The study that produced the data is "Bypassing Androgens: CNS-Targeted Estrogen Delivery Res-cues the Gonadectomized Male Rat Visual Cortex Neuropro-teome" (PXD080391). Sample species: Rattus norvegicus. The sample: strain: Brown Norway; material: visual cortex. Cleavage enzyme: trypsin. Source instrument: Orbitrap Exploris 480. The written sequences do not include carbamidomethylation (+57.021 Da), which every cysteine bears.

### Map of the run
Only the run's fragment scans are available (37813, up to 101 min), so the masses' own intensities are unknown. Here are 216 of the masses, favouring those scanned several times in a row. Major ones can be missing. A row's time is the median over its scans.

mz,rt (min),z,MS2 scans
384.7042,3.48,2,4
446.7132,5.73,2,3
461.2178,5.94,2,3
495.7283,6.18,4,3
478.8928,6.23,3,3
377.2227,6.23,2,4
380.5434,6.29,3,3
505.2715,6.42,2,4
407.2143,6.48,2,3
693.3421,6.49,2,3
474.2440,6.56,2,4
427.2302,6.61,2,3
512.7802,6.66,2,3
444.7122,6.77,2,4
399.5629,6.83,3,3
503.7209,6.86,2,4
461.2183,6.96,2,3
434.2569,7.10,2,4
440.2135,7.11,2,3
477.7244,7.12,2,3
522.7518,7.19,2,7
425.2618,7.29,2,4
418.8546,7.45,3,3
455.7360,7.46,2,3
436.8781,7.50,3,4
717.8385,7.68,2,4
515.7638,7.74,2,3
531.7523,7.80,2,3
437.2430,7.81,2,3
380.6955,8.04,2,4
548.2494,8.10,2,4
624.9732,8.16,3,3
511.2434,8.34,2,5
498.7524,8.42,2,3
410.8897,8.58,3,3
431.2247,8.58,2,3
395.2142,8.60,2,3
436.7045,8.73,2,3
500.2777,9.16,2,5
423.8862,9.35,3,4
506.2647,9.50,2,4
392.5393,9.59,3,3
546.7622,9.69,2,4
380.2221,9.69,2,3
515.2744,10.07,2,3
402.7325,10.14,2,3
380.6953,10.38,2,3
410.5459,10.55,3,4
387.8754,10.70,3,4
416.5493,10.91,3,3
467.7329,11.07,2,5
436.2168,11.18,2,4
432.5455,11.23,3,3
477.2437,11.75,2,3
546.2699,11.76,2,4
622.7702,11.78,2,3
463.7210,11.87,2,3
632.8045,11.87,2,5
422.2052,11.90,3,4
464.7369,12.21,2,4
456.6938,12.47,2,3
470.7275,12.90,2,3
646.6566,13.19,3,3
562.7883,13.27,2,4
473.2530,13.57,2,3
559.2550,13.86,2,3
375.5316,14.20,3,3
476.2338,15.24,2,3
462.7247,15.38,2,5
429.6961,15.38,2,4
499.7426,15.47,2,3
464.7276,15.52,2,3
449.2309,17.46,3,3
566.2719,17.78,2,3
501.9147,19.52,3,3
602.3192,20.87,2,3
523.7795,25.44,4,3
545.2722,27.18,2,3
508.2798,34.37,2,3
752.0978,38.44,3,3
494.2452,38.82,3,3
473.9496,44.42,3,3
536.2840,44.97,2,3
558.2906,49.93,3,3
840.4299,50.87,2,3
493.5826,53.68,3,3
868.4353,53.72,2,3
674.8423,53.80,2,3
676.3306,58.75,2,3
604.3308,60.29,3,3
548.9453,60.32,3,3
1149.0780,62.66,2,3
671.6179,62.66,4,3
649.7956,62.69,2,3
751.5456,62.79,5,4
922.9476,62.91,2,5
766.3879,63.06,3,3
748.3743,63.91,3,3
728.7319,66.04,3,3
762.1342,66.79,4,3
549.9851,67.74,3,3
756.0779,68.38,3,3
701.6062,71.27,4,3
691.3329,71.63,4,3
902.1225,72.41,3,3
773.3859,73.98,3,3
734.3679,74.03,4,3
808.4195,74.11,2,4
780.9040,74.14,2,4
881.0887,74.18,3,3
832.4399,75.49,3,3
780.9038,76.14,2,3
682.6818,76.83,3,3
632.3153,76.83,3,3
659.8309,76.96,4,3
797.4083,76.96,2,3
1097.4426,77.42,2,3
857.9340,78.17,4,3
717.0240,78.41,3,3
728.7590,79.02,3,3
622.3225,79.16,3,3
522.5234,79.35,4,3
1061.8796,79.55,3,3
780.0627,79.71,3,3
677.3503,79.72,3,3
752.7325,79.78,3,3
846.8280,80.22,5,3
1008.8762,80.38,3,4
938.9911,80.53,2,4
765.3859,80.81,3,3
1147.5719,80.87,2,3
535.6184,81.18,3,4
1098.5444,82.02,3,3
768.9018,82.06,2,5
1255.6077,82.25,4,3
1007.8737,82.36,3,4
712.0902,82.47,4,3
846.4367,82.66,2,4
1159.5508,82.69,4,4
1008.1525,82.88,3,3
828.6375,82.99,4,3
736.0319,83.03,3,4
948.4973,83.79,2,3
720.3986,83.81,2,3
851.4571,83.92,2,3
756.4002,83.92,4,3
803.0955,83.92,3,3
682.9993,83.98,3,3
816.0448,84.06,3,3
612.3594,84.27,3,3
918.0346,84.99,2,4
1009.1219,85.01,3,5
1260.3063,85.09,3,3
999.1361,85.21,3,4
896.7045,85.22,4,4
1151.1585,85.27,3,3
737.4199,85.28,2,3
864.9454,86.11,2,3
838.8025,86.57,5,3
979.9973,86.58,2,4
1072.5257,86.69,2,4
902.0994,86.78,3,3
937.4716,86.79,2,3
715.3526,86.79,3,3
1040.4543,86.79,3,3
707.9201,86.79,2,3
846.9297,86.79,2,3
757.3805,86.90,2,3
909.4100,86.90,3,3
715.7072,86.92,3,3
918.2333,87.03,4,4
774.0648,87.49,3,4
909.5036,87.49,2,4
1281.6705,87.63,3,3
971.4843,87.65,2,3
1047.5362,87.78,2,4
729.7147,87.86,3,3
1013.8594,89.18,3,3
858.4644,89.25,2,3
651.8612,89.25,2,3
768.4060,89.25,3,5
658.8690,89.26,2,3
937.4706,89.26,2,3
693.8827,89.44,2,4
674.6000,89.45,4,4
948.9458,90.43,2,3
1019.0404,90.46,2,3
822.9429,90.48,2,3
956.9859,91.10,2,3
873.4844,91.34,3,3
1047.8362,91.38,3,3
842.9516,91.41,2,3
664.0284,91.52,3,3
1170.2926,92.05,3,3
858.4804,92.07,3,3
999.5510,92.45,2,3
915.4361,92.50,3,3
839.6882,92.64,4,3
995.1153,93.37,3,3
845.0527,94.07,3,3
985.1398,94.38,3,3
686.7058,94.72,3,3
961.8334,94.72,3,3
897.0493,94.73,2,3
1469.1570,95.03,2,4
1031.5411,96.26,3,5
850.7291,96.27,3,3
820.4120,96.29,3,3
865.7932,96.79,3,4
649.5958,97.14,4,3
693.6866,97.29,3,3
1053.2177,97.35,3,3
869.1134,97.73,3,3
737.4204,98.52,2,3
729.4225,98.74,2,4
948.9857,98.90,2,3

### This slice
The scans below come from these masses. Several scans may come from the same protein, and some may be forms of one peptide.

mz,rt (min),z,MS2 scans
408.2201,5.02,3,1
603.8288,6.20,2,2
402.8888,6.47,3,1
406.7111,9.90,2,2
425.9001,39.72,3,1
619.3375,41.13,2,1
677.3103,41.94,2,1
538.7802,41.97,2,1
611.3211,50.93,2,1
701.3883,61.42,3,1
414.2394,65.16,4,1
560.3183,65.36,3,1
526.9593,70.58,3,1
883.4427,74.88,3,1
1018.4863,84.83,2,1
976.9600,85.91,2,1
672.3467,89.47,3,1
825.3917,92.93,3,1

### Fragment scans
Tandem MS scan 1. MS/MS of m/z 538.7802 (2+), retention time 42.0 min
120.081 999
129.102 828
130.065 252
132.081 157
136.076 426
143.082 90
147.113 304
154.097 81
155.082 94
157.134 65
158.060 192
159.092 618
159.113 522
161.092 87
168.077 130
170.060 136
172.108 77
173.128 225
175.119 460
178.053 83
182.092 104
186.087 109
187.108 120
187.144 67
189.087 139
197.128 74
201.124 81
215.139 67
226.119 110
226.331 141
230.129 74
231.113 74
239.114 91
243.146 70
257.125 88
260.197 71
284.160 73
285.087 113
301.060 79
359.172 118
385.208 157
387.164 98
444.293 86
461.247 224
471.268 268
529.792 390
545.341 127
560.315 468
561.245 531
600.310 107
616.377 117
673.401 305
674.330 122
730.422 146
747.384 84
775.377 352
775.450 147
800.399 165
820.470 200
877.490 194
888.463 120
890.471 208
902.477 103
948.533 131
Shortlist: {"WDSWNKLK": "strong"}
Annotated peaks:
120.081 999 ?
129.102 828 y1-H2O
130.065 252 ?
132.081 157 ?
136.076 426 ?
143.082 90 ?
147.113 304 y1
154.097 81 ?
155.082 94 ?
157.134 65 ?
158.060 192 ?
159.092 618 imm. W
159.113 522 ?
161.092 87 ?
168.077 130 ?
170.060 136 ?
172.108 77 ?
173.128 225 ?
175.119 460 ?
178.053 83 ?
182.092 104 ?
186.087 109 ?
187.108 120 ?
187.144 67 ?
189.087 139 ?
197.128 74 ?
201.124 81 ?
215.139 67 ?
226.119 110 ?
226.331 141 ?
230.129 74 ?
231.113 74 ?
239.114 91 ?
243.146 70 ?
257.125 88 ?
260.197 71 y2
284.160 73 ?
285.087 113 ?
301.060 79 ?
359.172 118 ?
385.208 157 ?
387.164 98 ?
444.293 86 ?
461.247 224 ?
471.268 268 ?
529.792 390 ?
545.341 127 ?
560.315 468 ?
561.245 531 ?
600.310 107 ?
616.377 117 ?
673.401 305 ?
674.330 122 ?
730.422 146 ?
747.384 84 ?
775.377 352 ?
775.450 147 y6
800.399 165 ?
820.470 200 ?
877.490 194 ?
888.463 120 ?
890.471 208 y7
902.477 103 ?
948.533 131 ?
Another precursor seems to contribute: QGAFLVNTAR, charge 2, m/z 538.80; its peaks: y1 175.119, b2 186.087, b3 257.125, y4 461.247, y5 560.315, y6 673.401, y7 820.470, b9 902.477

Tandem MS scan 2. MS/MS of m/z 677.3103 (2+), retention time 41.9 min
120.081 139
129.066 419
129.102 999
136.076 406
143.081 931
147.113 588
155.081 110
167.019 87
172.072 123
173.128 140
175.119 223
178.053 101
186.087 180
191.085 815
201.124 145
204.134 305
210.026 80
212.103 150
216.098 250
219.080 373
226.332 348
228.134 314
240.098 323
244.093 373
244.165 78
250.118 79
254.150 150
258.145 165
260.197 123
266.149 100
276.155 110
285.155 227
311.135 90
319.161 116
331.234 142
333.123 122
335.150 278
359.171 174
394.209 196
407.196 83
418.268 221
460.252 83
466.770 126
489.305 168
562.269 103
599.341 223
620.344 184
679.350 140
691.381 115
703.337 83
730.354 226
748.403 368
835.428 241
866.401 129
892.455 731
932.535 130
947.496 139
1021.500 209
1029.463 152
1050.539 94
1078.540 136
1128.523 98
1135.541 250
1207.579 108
Shortlist: {"SMNEGSGAMASALK": "very strong"}
Annotated peaks:
120.081 139 ?
129.066 419 ?
129.102 999 y1-H2O
136.076 406 ?
143.081 931 ?
147.113 588 y1
155.081 110 ?
167.019 87 ?
172.072 123 ?
173.128 140 ?
175.119 223 ?
178.053 101 ?
186.087 180 ?
191.085 815 a2
201.124 145 ?
204.134 305 ?
210.026 80 ?
212.103 150 ?
216.098 250 int(SGA)
219.080 373 b2
226.332 348 ?
228.134 314 ?
240.098 323 ?
244.093 373 ?
244.165 78 ?
250.118 79 ?
254.150 150 ?
258.145 165 ?
260.197 123 y2
266.149 100 ?
276.155 110 ?
285.155 227 ?
311.135 90 ?
319.161 116 ?
331.234 142 y3
333.123 122 b3
335.150 278 ?
359.171 174 ?
394.209 196 ?
407.196 83 ?
418.268 221 y4
460.252 83 ?
466.770 126 ?
489.305 168 y5
562.269 103 ?
599.341 223 ?
620.344 184 y6
679.350 140 ?
691.381 115 y7
703.337 83 ?
730.354 226 ?
748.403 368 y8
835.428 241 y9
866.401 129 ?
892.455 731 y10
932.535 130 ?
947.496 139 ?
1021.500 209 y11
1029.463 152 ?
1050.539 94 ?
1078.540 136 ?
1128.523 98 ?
1135.541 250 y12
1207.579 108 ?

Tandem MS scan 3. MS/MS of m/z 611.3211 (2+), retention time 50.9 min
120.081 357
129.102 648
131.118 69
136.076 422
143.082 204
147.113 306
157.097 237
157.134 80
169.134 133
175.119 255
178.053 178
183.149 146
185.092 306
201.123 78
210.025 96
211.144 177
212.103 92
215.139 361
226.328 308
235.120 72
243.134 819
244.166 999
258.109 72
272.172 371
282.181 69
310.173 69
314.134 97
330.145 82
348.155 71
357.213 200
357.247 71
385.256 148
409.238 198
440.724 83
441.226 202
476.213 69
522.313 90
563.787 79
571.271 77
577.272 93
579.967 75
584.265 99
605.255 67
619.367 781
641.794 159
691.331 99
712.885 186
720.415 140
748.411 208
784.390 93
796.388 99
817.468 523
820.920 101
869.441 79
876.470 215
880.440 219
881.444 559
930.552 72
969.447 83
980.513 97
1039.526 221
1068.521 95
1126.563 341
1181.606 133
Shortlist: {"IEVPGSVTEYK": "strong"}
Annotated peaks:
120.081 357 ?
129.102 648 y1-H2O
131.118 69 ?
136.076 422 imm. Y
143.082 204 ?
147.113 306 y1
157.097 237 ?
157.134 80 ?
169.134 133 ?
175.119 255 ?
178.053 178 ?
183.149 146 ?
185.092 306 ?
201.123 78 ?
210.025 96 ?
211.144 177 ?
212.103 92 ?
215.139 361 a2
226.328 308 ?
235.120 72 ?
243.134 819 b2
244.166 999 ?
258.109 72 ?
272.172 371 ?
282.181 69 ?
310.173 69 y2
314.134 97 ?
330.145 82 ?
348.155 71 ?
357.213 200 ?
357.247 71 ?
385.256 148 ?
409.238 198 ?
440.724 83 y8^2
441.226 202 ?
476.213 69 ?
522.313 90 ?
563.787 79 ?
571.271 77 ?
577.272 93 ?
579.967 75 ?
584.265 99 ?
605.255 67 ?
619.367 781 ?
641.794 159 ?
691.331 99 ?
712.885 186 ?
720.415 140 ?
748.411 208 ?
784.390 93 ?
796.388 99 ?
817.468 523 ?
820.920 101 ?
869.441 79 ?
876.470 215 ?
880.440 219 y8
881.444 559 ?
930.552 72 ?
969.447 83 ?
980.513 97 ?
1039.526 221 ?
1068.521 95 ?
1126.563 341 ?
1181.606 133 ?

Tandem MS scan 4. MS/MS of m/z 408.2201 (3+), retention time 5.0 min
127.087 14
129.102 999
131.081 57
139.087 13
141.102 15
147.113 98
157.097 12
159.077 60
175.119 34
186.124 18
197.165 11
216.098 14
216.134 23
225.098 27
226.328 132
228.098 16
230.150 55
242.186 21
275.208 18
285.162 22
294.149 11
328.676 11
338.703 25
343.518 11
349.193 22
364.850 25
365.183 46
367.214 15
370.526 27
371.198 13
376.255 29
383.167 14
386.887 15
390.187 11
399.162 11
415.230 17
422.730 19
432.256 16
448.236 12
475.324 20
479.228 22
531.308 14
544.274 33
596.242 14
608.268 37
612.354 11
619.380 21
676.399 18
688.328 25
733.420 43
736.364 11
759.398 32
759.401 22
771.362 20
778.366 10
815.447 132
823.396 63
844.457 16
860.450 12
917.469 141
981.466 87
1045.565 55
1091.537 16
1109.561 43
Shortlist: {"LKGTSKENAM[Oxidation]K": "very strong"}
Annotated peaks:
127.087 14 ?
129.102 999 y1-H2O
131.081 57 ?
139.087 13 ?
141.102 15 b3-H2O^2
147.113 98 y1
157.097 12 ?
159.077 60 ?
175.119 34 ?
186.124 18 ?
197.165 11 ?
216.098 14 ?
216.134 23 ?
225.098 27 ?
226.328 132 ?
228.098 16 ?
230.150 55 y2-CH4SO
242.186 21 b2
275.208 18 ?
285.162 22 ?
294.149 11 y2
328.676 11 ?
338.703 25 ?
343.518 11 ?
349.193 22 ?
364.850 25 ?
365.183 46 y3
367.214 15 ?
370.526 27 y10^3
371.198 13 ?
376.255 29 ?
383.167 14 ?
386.887 15 parent-CH4SO^3
390.187 11 ?
399.162 11 ?
415.230 17 y4-CH4SO
422.730 19 ?
432.256 16 ?
448.236 12 ?
475.324 20 ?
479.228 22 y4
531.308 14 ?
544.274 33 y5-CH4SO
596.242 14 ?
608.268 37 y5
612.354 11 ?
619.380 21 ?
676.399 18 ?
688.328 25 ?
733.420 43 ?
736.364 11 y6
759.398 32 y7-CH4SO
759.401 22 ?
771.362 20 ?
778.366 10 ?
815.447 132 ?
823.396 63 y7
844.457 16 ?
860.450 12 y8-CH4SO
917.469 141 y9-CH4SO
981.466 87 y9
1045.565 55 y10-CH4SO
1091.537 16 ?
1109.561 43 y10

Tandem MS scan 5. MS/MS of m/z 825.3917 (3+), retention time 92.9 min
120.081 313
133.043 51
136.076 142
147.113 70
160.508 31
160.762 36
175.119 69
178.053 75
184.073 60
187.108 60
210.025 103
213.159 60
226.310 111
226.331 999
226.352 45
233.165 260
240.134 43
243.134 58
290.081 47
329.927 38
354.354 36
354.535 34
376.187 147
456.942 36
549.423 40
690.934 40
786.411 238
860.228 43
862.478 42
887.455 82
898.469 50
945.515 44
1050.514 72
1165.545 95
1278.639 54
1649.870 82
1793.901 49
Shortlist: {"FIDVSTLCEMLDYTPSPSKDR": "strong"}
Annotated peaks:
120.081 313 imm. F
133.043 51 imm. C(cam)
136.076 142 imm. Y
147.113 70 ?
160.508 31 ?
160.762 36 ?
175.119 69 y1
178.053 75 ?
184.073 60 ?
187.108 60 ?
210.025 103 ?
213.159 60 ?
226.310 111 ?
226.331 999 ?
226.352 45 ?
233.165 260 a2
240.134 43 ?
243.134 58 ?
290.081 47 ?
329.927 38 ?
354.354 36 ?
354.535 34 ?
376.187 147 b3
456.942 36 ?
549.423 40 ?
690.934 40 ?
786.411 238 y7
860.228 43 ?
862.478 42 ?
887.455 82 y8
898.469 50 ?
945.515 44 ?
1050.514 72 y9
1165.545 95 y10
1278.639 54 y11
1649.870 82 ?
1793.901 49 ?

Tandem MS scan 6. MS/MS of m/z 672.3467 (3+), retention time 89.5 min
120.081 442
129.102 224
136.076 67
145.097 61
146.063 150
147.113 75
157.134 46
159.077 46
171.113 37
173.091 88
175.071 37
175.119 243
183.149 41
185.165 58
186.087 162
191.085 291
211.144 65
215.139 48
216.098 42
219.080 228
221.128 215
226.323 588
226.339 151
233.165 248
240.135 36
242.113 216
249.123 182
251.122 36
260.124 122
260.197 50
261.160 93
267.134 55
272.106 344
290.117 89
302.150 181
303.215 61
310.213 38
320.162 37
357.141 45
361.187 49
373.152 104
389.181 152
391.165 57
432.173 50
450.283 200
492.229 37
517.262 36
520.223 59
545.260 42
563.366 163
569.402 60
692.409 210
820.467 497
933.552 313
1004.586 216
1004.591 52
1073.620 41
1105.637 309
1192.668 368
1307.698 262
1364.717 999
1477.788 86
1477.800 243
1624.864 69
Shortlist: no reliable match

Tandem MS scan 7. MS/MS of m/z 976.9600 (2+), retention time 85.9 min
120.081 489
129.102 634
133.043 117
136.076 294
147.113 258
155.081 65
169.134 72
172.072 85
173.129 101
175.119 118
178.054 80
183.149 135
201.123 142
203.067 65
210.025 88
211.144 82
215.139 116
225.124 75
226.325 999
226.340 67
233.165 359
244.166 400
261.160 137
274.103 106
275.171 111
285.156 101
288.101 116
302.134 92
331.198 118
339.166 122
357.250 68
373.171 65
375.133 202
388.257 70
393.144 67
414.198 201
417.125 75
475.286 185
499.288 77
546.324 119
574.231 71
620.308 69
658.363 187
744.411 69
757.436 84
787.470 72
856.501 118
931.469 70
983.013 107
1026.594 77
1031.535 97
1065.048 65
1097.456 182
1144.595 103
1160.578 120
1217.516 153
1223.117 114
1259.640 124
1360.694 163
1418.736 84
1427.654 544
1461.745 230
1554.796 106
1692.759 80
Shortlist: not identified

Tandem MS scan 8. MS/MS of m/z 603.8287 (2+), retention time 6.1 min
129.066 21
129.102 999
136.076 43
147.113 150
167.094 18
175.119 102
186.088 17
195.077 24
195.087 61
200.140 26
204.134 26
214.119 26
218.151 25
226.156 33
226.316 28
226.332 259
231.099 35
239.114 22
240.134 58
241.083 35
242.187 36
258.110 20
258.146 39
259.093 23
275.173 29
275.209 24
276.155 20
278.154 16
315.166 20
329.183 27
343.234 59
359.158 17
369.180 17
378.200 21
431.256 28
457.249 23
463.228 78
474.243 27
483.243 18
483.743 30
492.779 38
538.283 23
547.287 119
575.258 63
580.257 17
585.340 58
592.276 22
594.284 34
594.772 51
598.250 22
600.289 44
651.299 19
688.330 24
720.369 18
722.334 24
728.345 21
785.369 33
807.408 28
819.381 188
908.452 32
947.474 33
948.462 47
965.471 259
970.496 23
Against scan 4, this peptide measures about 16.00 Da lighter. Shared peaks include scan 4's b2 and y1. Moved by the same mass: that scan's y2 to 278.154, y4 to 463.228, y5 to 592.276, y6 to 720.369, y7 to 807.408.
Shortlist: {"LKGTSKENAMK": "very strong"}
Annotated peaks:
129.066 21 ?
129.102 999 y1-H2O
136.076 43 ?
147.113 150 y1
167.094 18 ?
175.119 102 ?
186.088 17 ?
195.077 24 ?
195.087 61 ?
200.140 26 ?
204.134 26 ?
214.119 26 ?
218.151 25 ?
226.156 33 ?
226.316 28 ?
226.332 259 ?
231.099 35 ?
239.114 22 ?
240.134 58 ?
241.083 35 ?
242.187 36 b2
258.110 20 ?
258.146 39 ?
259.093 23 ?
275.173 29 ?
275.209 24 ?
276.155 20 ?
278.154 16 y2
315.166 20 ?
329.183 27 ?
343.234 59 ?
359.158 17 ?
369.180 17 ?
378.200 21 ?
431.256 28 ?
457.249 23 ?
463.228 78 y4
474.243 27 ?
483.243 18 y9^2
483.743 30 ?
492.779 38 ?
538.283 23 y10-H2O^2
547.287 119 y10^2
575.258 63 y5-NH3
580.257 17 ?
585.340 58 ?
592.276 22 y5
594.284 34 ?
594.772 51 ?
598.250 22 ?
600.289 44 ?
651.299 19 ?
688.330 24 ?
720.369 18 y6
722.334 24 ?
728.345 21 ?
785.369 33 ?
807.408 28 y7
819.381 188 ?
908.452 32 y8
947.474 33 y9-H2O
948.462 47 ?
965.471 259 y9
970.496 23 ?

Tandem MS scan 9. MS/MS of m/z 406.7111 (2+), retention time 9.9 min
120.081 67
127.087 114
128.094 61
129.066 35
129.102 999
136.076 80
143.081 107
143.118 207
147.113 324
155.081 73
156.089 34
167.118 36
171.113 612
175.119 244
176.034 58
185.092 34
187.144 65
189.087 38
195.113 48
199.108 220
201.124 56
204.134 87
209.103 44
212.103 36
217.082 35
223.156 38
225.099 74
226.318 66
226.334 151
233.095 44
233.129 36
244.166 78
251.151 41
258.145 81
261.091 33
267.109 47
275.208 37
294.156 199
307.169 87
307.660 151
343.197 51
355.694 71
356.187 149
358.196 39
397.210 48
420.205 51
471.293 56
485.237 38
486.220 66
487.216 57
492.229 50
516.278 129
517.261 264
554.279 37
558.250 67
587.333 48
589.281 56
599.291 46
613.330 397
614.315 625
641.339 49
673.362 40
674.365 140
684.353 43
Shortlist: {"EPDPVQK": "weak"}
Annotated peaks:
120.081 67 ?
127.087 114 ?
128.094 61 ?
129.066 35 ?
129.102 999 y1-H2O
136.076 80 ?
143.081 107 ?
143.118 207 ?
147.113 324 y1
155.081 73 ?
156.089 34 ?
167.118 36 ?
171.113 612 ?
175.119 244 ?
176.034 58 ?
185.092 34 ?
187.144 65 ?
189.087 38 ?
195.113 48 ?
199.108 220 a2
201.124 56 ?
204.134 87 ?
209.103 44 ?
212.103 36 ?
217.082 35 ?
223.156 38 ?
225.099 74 ?
226.318 66 ?
226.334 151 ?
233.095 44 ?
233.129 36 ?
244.166 78 ?
251.151 41 ?
258.145 81 y2-NH3
261.091 33 ?
267.109 47 ?
275.208 37 ?
294.156 199 ?
307.169 87 ?
307.660 151 ?
343.197 51 ?
355.694 71 ?
356.187 149 ?
358.196 39 ?
397.210 48 ?
420.205 51 ?
471.293 56 y4
485.237 38 ?
486.220 66 ?
487.216 57 ?
492.229 50 ?
516.278 129 ?
517.261 264 ?
554.279 37 ?
558.250 67 ?
587.333 48 ?
589.281 56 ?
599.291 46 ?
613.330 397 ?
614.315 625 ?
641.339 49 ?
673.362 40 ?
674.365 140 ?
684.353 43 ?

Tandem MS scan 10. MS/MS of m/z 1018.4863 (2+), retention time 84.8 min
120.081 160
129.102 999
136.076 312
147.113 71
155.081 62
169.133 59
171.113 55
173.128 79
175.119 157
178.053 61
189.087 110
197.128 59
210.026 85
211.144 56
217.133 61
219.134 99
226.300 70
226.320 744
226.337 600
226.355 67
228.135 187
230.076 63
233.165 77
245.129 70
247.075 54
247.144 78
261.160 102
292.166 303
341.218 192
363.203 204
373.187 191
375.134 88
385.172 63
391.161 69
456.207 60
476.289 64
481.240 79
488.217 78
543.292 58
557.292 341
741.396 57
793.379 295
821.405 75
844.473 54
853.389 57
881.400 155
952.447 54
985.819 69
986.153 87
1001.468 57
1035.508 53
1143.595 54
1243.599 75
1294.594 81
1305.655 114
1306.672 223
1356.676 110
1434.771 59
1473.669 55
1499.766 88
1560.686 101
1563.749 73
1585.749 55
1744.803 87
Shortlist: {"YKAISDELDHALNDMTSI": "very strong"}
Annotated peaks:
120.081 160 ?
129.102 999 ?
136.076 312 imm. Y
147.113 71 ?
155.081 62 ?
169.133 59 ?
171.113 55 ?
173.128 79 ?
175.119 157 ?
178.053 61 ?
189.087 110 ?
197.128 59 ?
210.026 85 ?
211.144 56 ?
217.133 61 ?
219.134 99 y2
226.300 70 ?
226.320 744 ?
226.337 600 ?
226.355 67 ?
228.135 187 ?
230.076 63 ?
233.165 77 ?
245.129 70 ?
247.075 54 ?
247.144 78 ?
261.160 102 ?
292.166 303 b2
341.218 192 ?
363.203 204 b3
373.187 191 ?
375.134 88 ?
385.172 63 ?
391.161 69 ?
456.207 60 ?
476.289 64 b4
481.240 79 ?
488.217 78 ?
543.292 58 ?
557.292 341 ?
741.396 57 ?
793.379 295 y7
821.405 75 ?
844.473 54 ?
853.389 57 ?
881.400 155 ?
952.447 54 ?
985.819 69 ?
986.153 87 ?
1001.468 57 y9
1035.508 53 b9
1143.595 54 ?
1243.599 75 b11
1294.594 81 ?
1305.655 114 ?
1306.672 223 ?
1356.676 110 b12
1434.771 59 ?
1473.669 55 y13
1499.766 88 ?
1560.686 101 y14
1563.749 73 ?
1585.749 55 b14
1744.803 87 y16

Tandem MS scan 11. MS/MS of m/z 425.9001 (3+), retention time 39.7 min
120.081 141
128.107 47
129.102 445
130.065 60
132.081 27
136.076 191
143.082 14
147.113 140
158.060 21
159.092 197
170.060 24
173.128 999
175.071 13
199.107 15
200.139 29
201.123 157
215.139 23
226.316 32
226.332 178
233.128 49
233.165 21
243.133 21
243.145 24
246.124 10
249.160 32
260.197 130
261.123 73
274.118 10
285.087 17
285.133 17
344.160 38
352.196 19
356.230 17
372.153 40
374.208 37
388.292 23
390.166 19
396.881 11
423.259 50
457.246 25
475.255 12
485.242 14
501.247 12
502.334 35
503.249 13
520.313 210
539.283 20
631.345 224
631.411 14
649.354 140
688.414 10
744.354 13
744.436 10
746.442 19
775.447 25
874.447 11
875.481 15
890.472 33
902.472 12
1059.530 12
Relative to scan 1, the neutral mass is about 199.13 Da heavier. Recurring here: scan 1's y1, y2, y6 and y7.
Shortlist: {"AKWDSWNKLK": "very strong"}
Annotated peaks:
120.081 141 ?
128.107 47 ?
129.102 445 y1-H2O
130.065 60 ?
132.081 27 ?
136.076 191 ?
143.082 14 ?
147.113 140 y1
158.060 21 ?
159.092 197 imm. W
170.060 24 ?
173.128 999 ?
175.071 13 ?
199.107 15 ?
200.139 29 b2
201.123 157 ?
215.139 23 ?
226.316 32 ?
226.332 178 ?
233.128 49 ?
233.165 21 ?
243.133 21 ?
243.145 24 ?
246.124 10 ?
249.160 32 ?
260.197 130 y2
261.123 73 ?
274.118 10 ?
285.087 17 ?
285.133 17 ?
344.160 38 ?
352.196 19 ?
356.230 17 ?
372.153 40 ?
374.208 37 ?
388.292 23 y3
390.166 19 ?
396.881 11 ?
423.259 50 ?
457.246 25 ?
475.255 12 ?
485.242 14 ?
501.247 12 b4
502.334 35 y4
503.249 13 ?
520.313 210 ?
539.283 20 ?
631.345 224 ?
631.411 14 ?
649.354 140 ?
688.414 10 y5
744.354 13 ?
744.436 10 ?
746.442 19 ?
775.447 25 y6
874.447 11 ?
875.481 15 ?
890.472 33 y7
902.472 12 ?
1059.530 12 y8-NH3

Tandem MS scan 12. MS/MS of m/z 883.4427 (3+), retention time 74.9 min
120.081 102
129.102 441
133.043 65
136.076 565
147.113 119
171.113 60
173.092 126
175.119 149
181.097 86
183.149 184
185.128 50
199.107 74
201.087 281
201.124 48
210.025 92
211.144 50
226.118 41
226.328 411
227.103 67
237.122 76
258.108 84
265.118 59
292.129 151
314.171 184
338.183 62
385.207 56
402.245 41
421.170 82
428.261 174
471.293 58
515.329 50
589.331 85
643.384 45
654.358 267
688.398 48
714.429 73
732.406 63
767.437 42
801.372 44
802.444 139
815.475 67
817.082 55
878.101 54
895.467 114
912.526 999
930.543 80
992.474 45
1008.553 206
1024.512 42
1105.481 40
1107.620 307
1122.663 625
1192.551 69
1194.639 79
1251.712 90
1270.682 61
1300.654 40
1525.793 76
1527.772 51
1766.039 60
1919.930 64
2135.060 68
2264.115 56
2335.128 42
Shortlist: {"AELAESKCSELEEELKNVTNNLK": "very strong"}
Annotated peaks:
120.081 102 ?
129.102 441 y1-H2O
133.043 65 imm. C(cam)
136.076 565 ?
147.113 119 y1
171.113 60 ?
173.092 126 a2
175.119 149 ?
181.097 86 ?
183.149 184 ?
185.128 50 ?
199.107 74 ?
201.087 281 b2
201.124 48 ?
210.025 92 ?
211.144 50 ?
226.118 41 ?
226.328 411 ?
227.103 67 ?
237.122 76 ?
258.108 84 ?
265.118 59 ?
292.129 151 ?
314.171 184 b3
338.183 62 ?
385.207 56 b4
402.245 41 ?
421.170 82 ?
428.261 174 ?
471.293 58 ?
515.329 50 ?
589.331 85 y5
643.384 45 ?
654.358 267 ?
688.398 48 y6
714.429 73 ?
732.406 63 ?
767.437 42 ?
801.372 44 ?
802.444 139 y7
815.475 67 ?
817.082 55 ?
878.101 54 ?
895.467 114 ?
912.526 999 y8-H2O
930.543 80 y8
992.474 45 ?
1008.553 206 ?
1024.512 42 y17^2
1105.481 40 b10
1107.620 307 ?
1122.663 625 ?
1192.551 69 ?
1194.639 79 ?
1251.712 90 ?
1270.682 61 ?
1300.654 40 ?
1525.793 76 ?
1527.772 51 ?
1766.039 60 ?
1919.930 64 y16
2135.060 68 y18
2264.115 56 y19
2335.128 42 y20
Another precursor seems to contribute: KLAQQYYLVYQEPIPTAQLVQR, charge 3, m/z 883.82; its peaks: y1 175.119, y3 402.245, y4 515.329, y5 643.384, y6 714.429, b6 732.406, y7 815.475, b7 895.467, b8 1008.553, b9 1107.620, y10 1122.663, y11 1251.712, b10 1270.682

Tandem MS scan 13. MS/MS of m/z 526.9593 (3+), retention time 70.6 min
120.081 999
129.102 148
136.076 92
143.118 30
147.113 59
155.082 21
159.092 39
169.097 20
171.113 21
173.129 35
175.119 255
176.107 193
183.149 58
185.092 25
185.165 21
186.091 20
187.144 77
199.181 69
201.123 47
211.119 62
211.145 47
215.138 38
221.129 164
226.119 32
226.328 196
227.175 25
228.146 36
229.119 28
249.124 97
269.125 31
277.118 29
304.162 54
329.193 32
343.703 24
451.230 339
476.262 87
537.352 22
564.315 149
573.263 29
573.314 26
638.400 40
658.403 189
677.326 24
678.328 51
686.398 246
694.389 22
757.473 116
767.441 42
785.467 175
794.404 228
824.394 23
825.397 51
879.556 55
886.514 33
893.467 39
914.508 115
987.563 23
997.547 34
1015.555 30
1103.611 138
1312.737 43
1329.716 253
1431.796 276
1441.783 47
Shortlist: {"FTARPLVETIFER": "very strong"}
Annotated peaks:
120.081 999 imm. F
129.102 148 ?
136.076 92 ?
143.118 30 ?
147.113 59 ?
155.082 21 ?
159.092 39 ?
169.097 20 ?
171.113 21 ?
173.129 35 ?
175.119 255 y1
176.107 193 ?
183.149 58 int(PL-CO)
185.092 25 ?
185.165 21 ?
186.091 20 ?
187.144 77 int(TI-CO)
199.181 69 ?
201.123 47 int(VE-CO)
211.119 62 ?
211.145 47 int(PL)
215.138 38 int(TI)
221.129 164 a2
226.119 32 y3^2
226.328 196 ?
227.175 25 ?
228.146 36 int(AR)
229.119 28 int(VE)
249.124 97 b2
269.125 31 ?
277.118 29 int(FE)
304.162 54 y2
329.193 32 int(TAR)
343.703 24 b6^2
451.230 339 y3
476.262 87 b4
537.352 22 ?
564.315 149 y4
573.263 29 ?
573.314 26 b5
638.400 40 ?
658.403 189 a6
677.326 24 ?
678.328 51 ?
686.398 246 b6
694.389 22 ?
757.473 116 a7
767.441 42 ?
785.467 175 b7
794.404 228 y6
824.394 23 ?
825.397 51 ?
879.556 55 ?
886.514 33 a8
893.467 39 y7
914.508 115 b8
987.563 23 a9
997.547 34 b9-H2O
1015.555 30 b9
1103.611 138 y9
1312.737 43 y11-H2O
1329.716 253 ?
1431.796 276 y12
1441.783 47 ?

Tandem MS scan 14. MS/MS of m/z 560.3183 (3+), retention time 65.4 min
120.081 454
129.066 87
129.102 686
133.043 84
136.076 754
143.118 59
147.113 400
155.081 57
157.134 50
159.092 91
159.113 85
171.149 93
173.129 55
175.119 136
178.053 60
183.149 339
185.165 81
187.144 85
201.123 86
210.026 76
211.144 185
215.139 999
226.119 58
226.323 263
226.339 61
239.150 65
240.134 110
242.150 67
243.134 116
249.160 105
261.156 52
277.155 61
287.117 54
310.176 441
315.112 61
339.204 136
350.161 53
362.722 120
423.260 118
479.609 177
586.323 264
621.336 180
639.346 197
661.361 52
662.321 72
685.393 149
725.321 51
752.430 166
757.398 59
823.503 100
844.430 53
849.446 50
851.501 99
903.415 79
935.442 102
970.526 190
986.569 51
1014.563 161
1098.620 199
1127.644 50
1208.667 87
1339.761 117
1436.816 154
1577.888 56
Shortlist: {"ELPLQKGDIVYIYK": "very strong"}
Annotated peaks:
120.081 454 ?
129.066 87 ?
129.102 686 y1-H2O
133.043 84 ?
136.076 754 imm. Y
143.118 59 ?
147.113 400 y1
155.081 57 ?
157.134 50 ?
159.092 91 ?
159.113 85 ?
171.149 93 ?
173.129 55 ?
175.119 136 ?
178.053 60 ?
183.149 339 int(LP-CO)
185.165 81 ?
187.144 85 ?
201.123 86 ?
210.026 76 ?
211.144 185 int(LP)
215.139 999 a2
226.119 58 ?
226.323 263 ?
226.339 61 ?
239.150 65 ?
240.134 110 ?
242.150 67 int(LQ)
243.134 116 b2
249.160 105 int(YI-CO)
261.156 52 ?
277.155 61 int(YI)
287.117 54 ?
310.176 441 y2
315.112 61 ?
339.204 136 int(PLQ)
350.161 53 ?
362.722 120 ?
423.260 118 y3
479.609 177 y12^3
586.323 264 y4
621.336 180 ?
639.346 197 int(PLQKGD)
661.361 52 ?
662.321 72 ?
685.393 149 y5
725.321 51 ?
752.430 166 ?
757.398 59 ?
823.503 100 ?
844.430 53 ?
849.446 50 ?
851.501 99 ?
903.415 79 ?
935.442 102 ?
970.526 190 y8
986.569 51 ?
1014.563 161 ?
1098.620 199 y9
1127.644 50 ?
1208.667 87 y10-H2O
1339.761 117 y11
1436.816 154 y12
1577.888 56 ?

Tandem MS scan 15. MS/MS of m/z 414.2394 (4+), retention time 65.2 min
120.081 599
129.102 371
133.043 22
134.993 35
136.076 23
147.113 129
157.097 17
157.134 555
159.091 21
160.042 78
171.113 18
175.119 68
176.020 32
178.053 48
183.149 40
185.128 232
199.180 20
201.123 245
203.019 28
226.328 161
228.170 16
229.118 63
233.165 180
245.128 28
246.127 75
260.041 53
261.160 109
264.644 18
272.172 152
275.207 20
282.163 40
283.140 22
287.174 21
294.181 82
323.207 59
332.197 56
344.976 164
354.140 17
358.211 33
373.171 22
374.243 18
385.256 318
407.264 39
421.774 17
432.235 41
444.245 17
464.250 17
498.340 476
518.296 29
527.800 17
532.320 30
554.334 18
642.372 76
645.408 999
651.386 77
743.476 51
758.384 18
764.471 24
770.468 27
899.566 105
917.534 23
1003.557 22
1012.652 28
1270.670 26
Shortlist: {"VKDTFNGKLPFLFK": "very strong"}
Annotated peaks:
120.081 599 imm. F
129.102 371 y1-H2O
133.043 22 ?
134.993 35 ?
136.076 23 ?
147.113 129 y1
157.097 17 ?
157.134 555 ?
159.091 21 ?
160.042 78 ?
171.113 18 ?
175.119 68 ?
176.020 32 ?
178.053 48 ?
183.149 40 ?
185.128 232 ?
199.180 20 ?
201.123 245 ?
203.019 28 ?
226.328 161 ?
228.170 16 b2
229.118 63 ?
233.165 180 ?
245.128 28 ?
246.127 75 ?
260.041 53 ?
261.160 109 ?
264.644 18 ?
272.172 152 ?
275.207 20 ?
282.163 40 ?
283.140 22 ?
287.174 21 ?
294.181 82 y2
323.207 59 ?
332.197 56 ?
344.976 164 ?
354.140 17 ?
358.211 33 ?
373.171 22 ?
374.243 18 ?
385.256 318 ?
407.264 39 y3
421.774 17 ?
432.235 41 ?
444.245 17 b4
464.250 17 ?
498.340 476 ?
518.296 29 ?
527.800 17 ?
532.320 30 y9^2
554.334 18 y4
642.372 76 ?
645.408 999 ?
651.386 77 y5
743.476 51 ?
758.384 18 ?
764.471 24 y6
770.468 27 ?
899.566 105 ?
917.534 23 ?
1003.557 22 b9
1012.652 28 ?
1270.670 26 ?
Another precursor seems to contribute: ICLTDHFKPLWAR, charge 4, m/z 414.97; its peaks: y1 175.119, y3 432.235, y5 642.372, y6 770.468, y7 917.534, y10 1270.670

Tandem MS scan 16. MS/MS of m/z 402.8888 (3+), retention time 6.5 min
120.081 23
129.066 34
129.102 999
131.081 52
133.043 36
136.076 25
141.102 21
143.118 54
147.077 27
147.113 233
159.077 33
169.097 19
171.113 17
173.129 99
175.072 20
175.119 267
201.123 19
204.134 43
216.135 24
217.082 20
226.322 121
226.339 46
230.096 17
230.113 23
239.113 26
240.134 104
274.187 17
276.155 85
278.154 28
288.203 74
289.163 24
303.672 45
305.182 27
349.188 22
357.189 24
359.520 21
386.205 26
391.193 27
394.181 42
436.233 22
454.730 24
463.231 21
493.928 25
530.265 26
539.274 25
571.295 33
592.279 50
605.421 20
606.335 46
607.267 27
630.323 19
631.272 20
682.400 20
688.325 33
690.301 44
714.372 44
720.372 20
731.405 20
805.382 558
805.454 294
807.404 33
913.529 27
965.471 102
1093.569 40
The same neutral mass as scan 8, in a different charge state and at about the same time. Shared peaks include that scan's y1, y2, y4, y5, y6, y7 and y9.
Shortlist: {"LKGTSKENAMK": "strong"}
Annotated peaks:
120.081 23 ?
129.066 34 ?
129.102 999 y1-H2O
131.081 52 ?
133.043 36 ?
136.076 25 ?
141.102 21 b3-H2O^2
143.118 54 ?
147.077 27 ?
147.113 233 y1
159.077 33 ?
169.097 19 ?
171.113 17 ?
173.129 99 ?
175.072 20 ?
175.119 267 ?
201.123 19 ?
204.134 43 ?
216.135 24 ?
217.082 20 ?
226.322 121 ?
226.339 46 ?
230.096 17 ?
230.113 23 ?
239.113 26 ?
240.134 104 ?
274.187 17 ?
276.155 85 ?
278.154 28 y2
288.203 74 ?
289.163 24 ?
303.672 45 ?
305.182 27 ?
349.188 22 y3
357.189 24 ?
359.520 21 ?
386.205 26 ?
391.193 27 ?
394.181 42 ?
436.233 22 ?
454.730 24 y8^2
463.231 21 y4
493.928 25 ?
530.265 26 ?
539.274 25 ?
571.295 33 ?
592.279 50 y5
605.421 20 ?
606.335 46 ?
607.267 27 ?
630.323 19 ?
631.272 20 ?
682.400 20 ?
688.325 33 ?
690.301 44 ?
714.372 44 ?
720.372 20 y6
731.405 20 ?
805.382 558 ?
805.454 294 ?
807.404 33 y7
913.529 27 ?
965.471 102 y9
1093.569 40 y10

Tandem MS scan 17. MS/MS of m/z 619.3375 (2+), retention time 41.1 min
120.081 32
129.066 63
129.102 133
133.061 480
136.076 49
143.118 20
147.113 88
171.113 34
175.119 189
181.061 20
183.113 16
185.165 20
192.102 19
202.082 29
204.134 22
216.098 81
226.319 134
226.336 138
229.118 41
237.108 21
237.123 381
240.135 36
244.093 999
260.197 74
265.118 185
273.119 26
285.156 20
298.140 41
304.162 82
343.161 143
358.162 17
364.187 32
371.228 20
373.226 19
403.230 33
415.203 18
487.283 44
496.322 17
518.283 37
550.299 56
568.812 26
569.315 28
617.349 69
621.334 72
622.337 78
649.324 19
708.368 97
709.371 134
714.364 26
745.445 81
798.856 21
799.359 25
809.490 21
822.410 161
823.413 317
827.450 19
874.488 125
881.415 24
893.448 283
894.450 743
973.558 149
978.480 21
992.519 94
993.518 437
Shortlist: {"TYVEKVEELK": "very strong"}
Annotated peaks:
120.081 32 ?
129.066 63 ?
129.102 133 y1-H2O
133.061 480 ?
136.076 49 imm. Y
143.118 20 ?
147.113 88 y1
171.113 34 ?
175.119 189 ?
181.061 20 ?
183.113 16 ?
185.165 20 ?
192.102 19 ?
202.082 29 ?
204.134 22 ?
216.098 81 ?
226.319 134 ?
226.336 138 ?
229.118 41 ?
237.108 21 ?
237.123 381 a2
240.135 36 ?
244.093 999 ?
260.197 74 y2
265.118 185 b2
273.119 26 ?
285.156 20 ?
298.140 41 ?
304.162 82 ?
343.161 143 ?
358.162 17 int(VEE)
364.187 32 b3
371.228 20 y3-H2O
373.226 19 y6^2
403.230 33 ?
415.203 18 ?
487.283 44 y8^2
496.322 17 ?
518.283 37 y4
550.299 56 ?
568.812 26 y9^2
569.315 28 y9^2 M+1
617.349 69 y5
621.334 72 ?
622.337 78 ?
649.324 19 ?
708.368 97 ?
709.371 134 ?
714.364 26 ?
745.445 81 y6
798.856 21 ?
799.359 25 ?
809.490 21 ?
822.410 161 ?
823.413 317 ?
827.450 19 ?
874.488 125 y7
881.415 24 ?
893.448 283 ?
894.450 743 ?
973.558 149 y8
978.480 21 b8
992.519 94 ?
993.518 437 ?
Another precursor seems to contribute: DQVANSAFVER, charge 2, m/z 618.31; its peaks: y1 175.119, b2 244.093, y2 304.162, b3 343.161, y3 403.230, y4 550.299, y5 621.334, y6 708.368, y7 822.410, y8 893.448, y9 992.519

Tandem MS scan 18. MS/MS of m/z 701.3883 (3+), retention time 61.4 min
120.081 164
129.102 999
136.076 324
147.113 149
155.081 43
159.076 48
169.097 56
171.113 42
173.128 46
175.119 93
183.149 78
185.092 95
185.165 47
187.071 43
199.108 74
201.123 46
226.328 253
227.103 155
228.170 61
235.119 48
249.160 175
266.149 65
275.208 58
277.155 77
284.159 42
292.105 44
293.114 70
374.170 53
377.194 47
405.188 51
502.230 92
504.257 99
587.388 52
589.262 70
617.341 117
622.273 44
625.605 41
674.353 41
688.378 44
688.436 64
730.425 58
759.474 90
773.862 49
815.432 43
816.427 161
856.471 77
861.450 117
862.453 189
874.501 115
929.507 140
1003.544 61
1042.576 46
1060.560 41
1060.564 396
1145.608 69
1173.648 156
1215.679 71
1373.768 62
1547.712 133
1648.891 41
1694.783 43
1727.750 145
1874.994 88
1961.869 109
Shortlist: {"KVPEFQSLIGEDATAQLKK": "very strong"}
Annotated peaks:
120.081 164 imm. F
129.102 999 y1-H2O
136.076 324 ?
147.113 149 y1
155.081 43 ?
159.076 48 ?
169.097 56 ?
171.113 42 ?
173.128 46 ?
175.119 93 ?
183.149 78 ?
185.092 95 ?
185.165 47 ?
187.071 43 ?
199.108 74 ?
201.123 46 ?
226.328 253 ?
227.103 155 ?
228.170 61 b2
235.119 48 ?
249.160 175 ?
266.149 65 ?
275.208 58 y2
277.155 77 ?
284.159 42 ?
292.105 44 ?
293.114 70 ?
374.170 53 int(PEF)
377.194 47 ?
405.188 51 ?
502.230 92 int(PEFQ)
504.257 99 ?
587.388 52 y5
589.262 70 int(PEFQS)
617.341 117 ?
622.273 44 ?
625.605 41 ?
674.353 41 ?
688.378 44 ?
688.436 64 y6
730.425 58 ?
759.474 90 y7
773.862 49 ?
815.432 43 ?
816.427 161 b7
856.471 77 ?
861.450 117 ?
862.453 189 ?
874.501 115 y8
929.507 140 b8
1003.544 61 y9
1042.576 46 ?
1060.560 41 ?
1060.564 396 y10
1145.608 69 ?
1173.648 156 y11
1215.679 71 ?
1373.768 62 y13
1547.712 133 ?
1648.891 41 y15
1694.783 43 ?
1727.750 145 ?
1874.994 88 y17
1961.869 109 ?

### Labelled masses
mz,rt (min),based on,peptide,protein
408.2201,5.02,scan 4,LKGTSKENAM[Oxidation]K,Dbi
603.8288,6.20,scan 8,LKGTSKENAMK,Dbi
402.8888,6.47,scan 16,LKGTSKENAMK,Dbi
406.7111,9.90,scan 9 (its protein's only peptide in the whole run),EPDPVQK (only a guess),"ATP synthase peripheral stalk subunit F6, mitochondrial (A0A8I5ZPV0), if the peptide is right (rests on one peptide)"
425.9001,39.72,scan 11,AKWDSWNKLK,Dbi
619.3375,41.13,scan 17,TYVEKVEELK,Dbi
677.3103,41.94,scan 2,SMNEGSGAMASALK,Mpi
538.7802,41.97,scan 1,WDSWNKLK,Dbi
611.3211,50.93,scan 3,IEVPGSVTEYK,Mpi
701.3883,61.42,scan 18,KVPEFQSLIGEDATAQLKK,Mpi
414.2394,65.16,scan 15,VKDTFNGKLPFLFK,Mpi
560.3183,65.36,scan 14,ELPLQKGDIVYIYK,Sorbs1
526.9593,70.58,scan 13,FTARPLVETIFER,Kif2a
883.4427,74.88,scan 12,AELAESKCSELEEELKNVTNNLK,"RCG62531, isoform CRA_d (A6J6J9)"
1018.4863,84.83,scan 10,YKAISDELDHALNDMTSI,"RCG62531, isoform CRA_d (A6J6J9)"
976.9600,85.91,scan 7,unassigned,-
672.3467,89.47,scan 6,unassigned,-
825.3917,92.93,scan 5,FIDVSTLCEMLDYTPSPSKDR,Mpi

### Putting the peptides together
- Scans 1, 4, 8, 11, 16 and 17: 4 peptides of Acyl-CoA-binding protein (Dbi, P11030). These scans cover residues 54-82 of its 87 residues.
- Scans 2, 3, 5, 15 and 18: 5 peptides of Mannose-6-phosphate isomerase (Mpi, Q68FX1). These scans cover residues 86-99, 163-195, 302-322 and 350-360 of its 423 residues.
- Scans 10 and 12: 2 peptides of RCG62531, isoform CRA_d (rCG_62531, A6J6J9). These scans cover residues 147-169 and 231-248 of its 254 residues.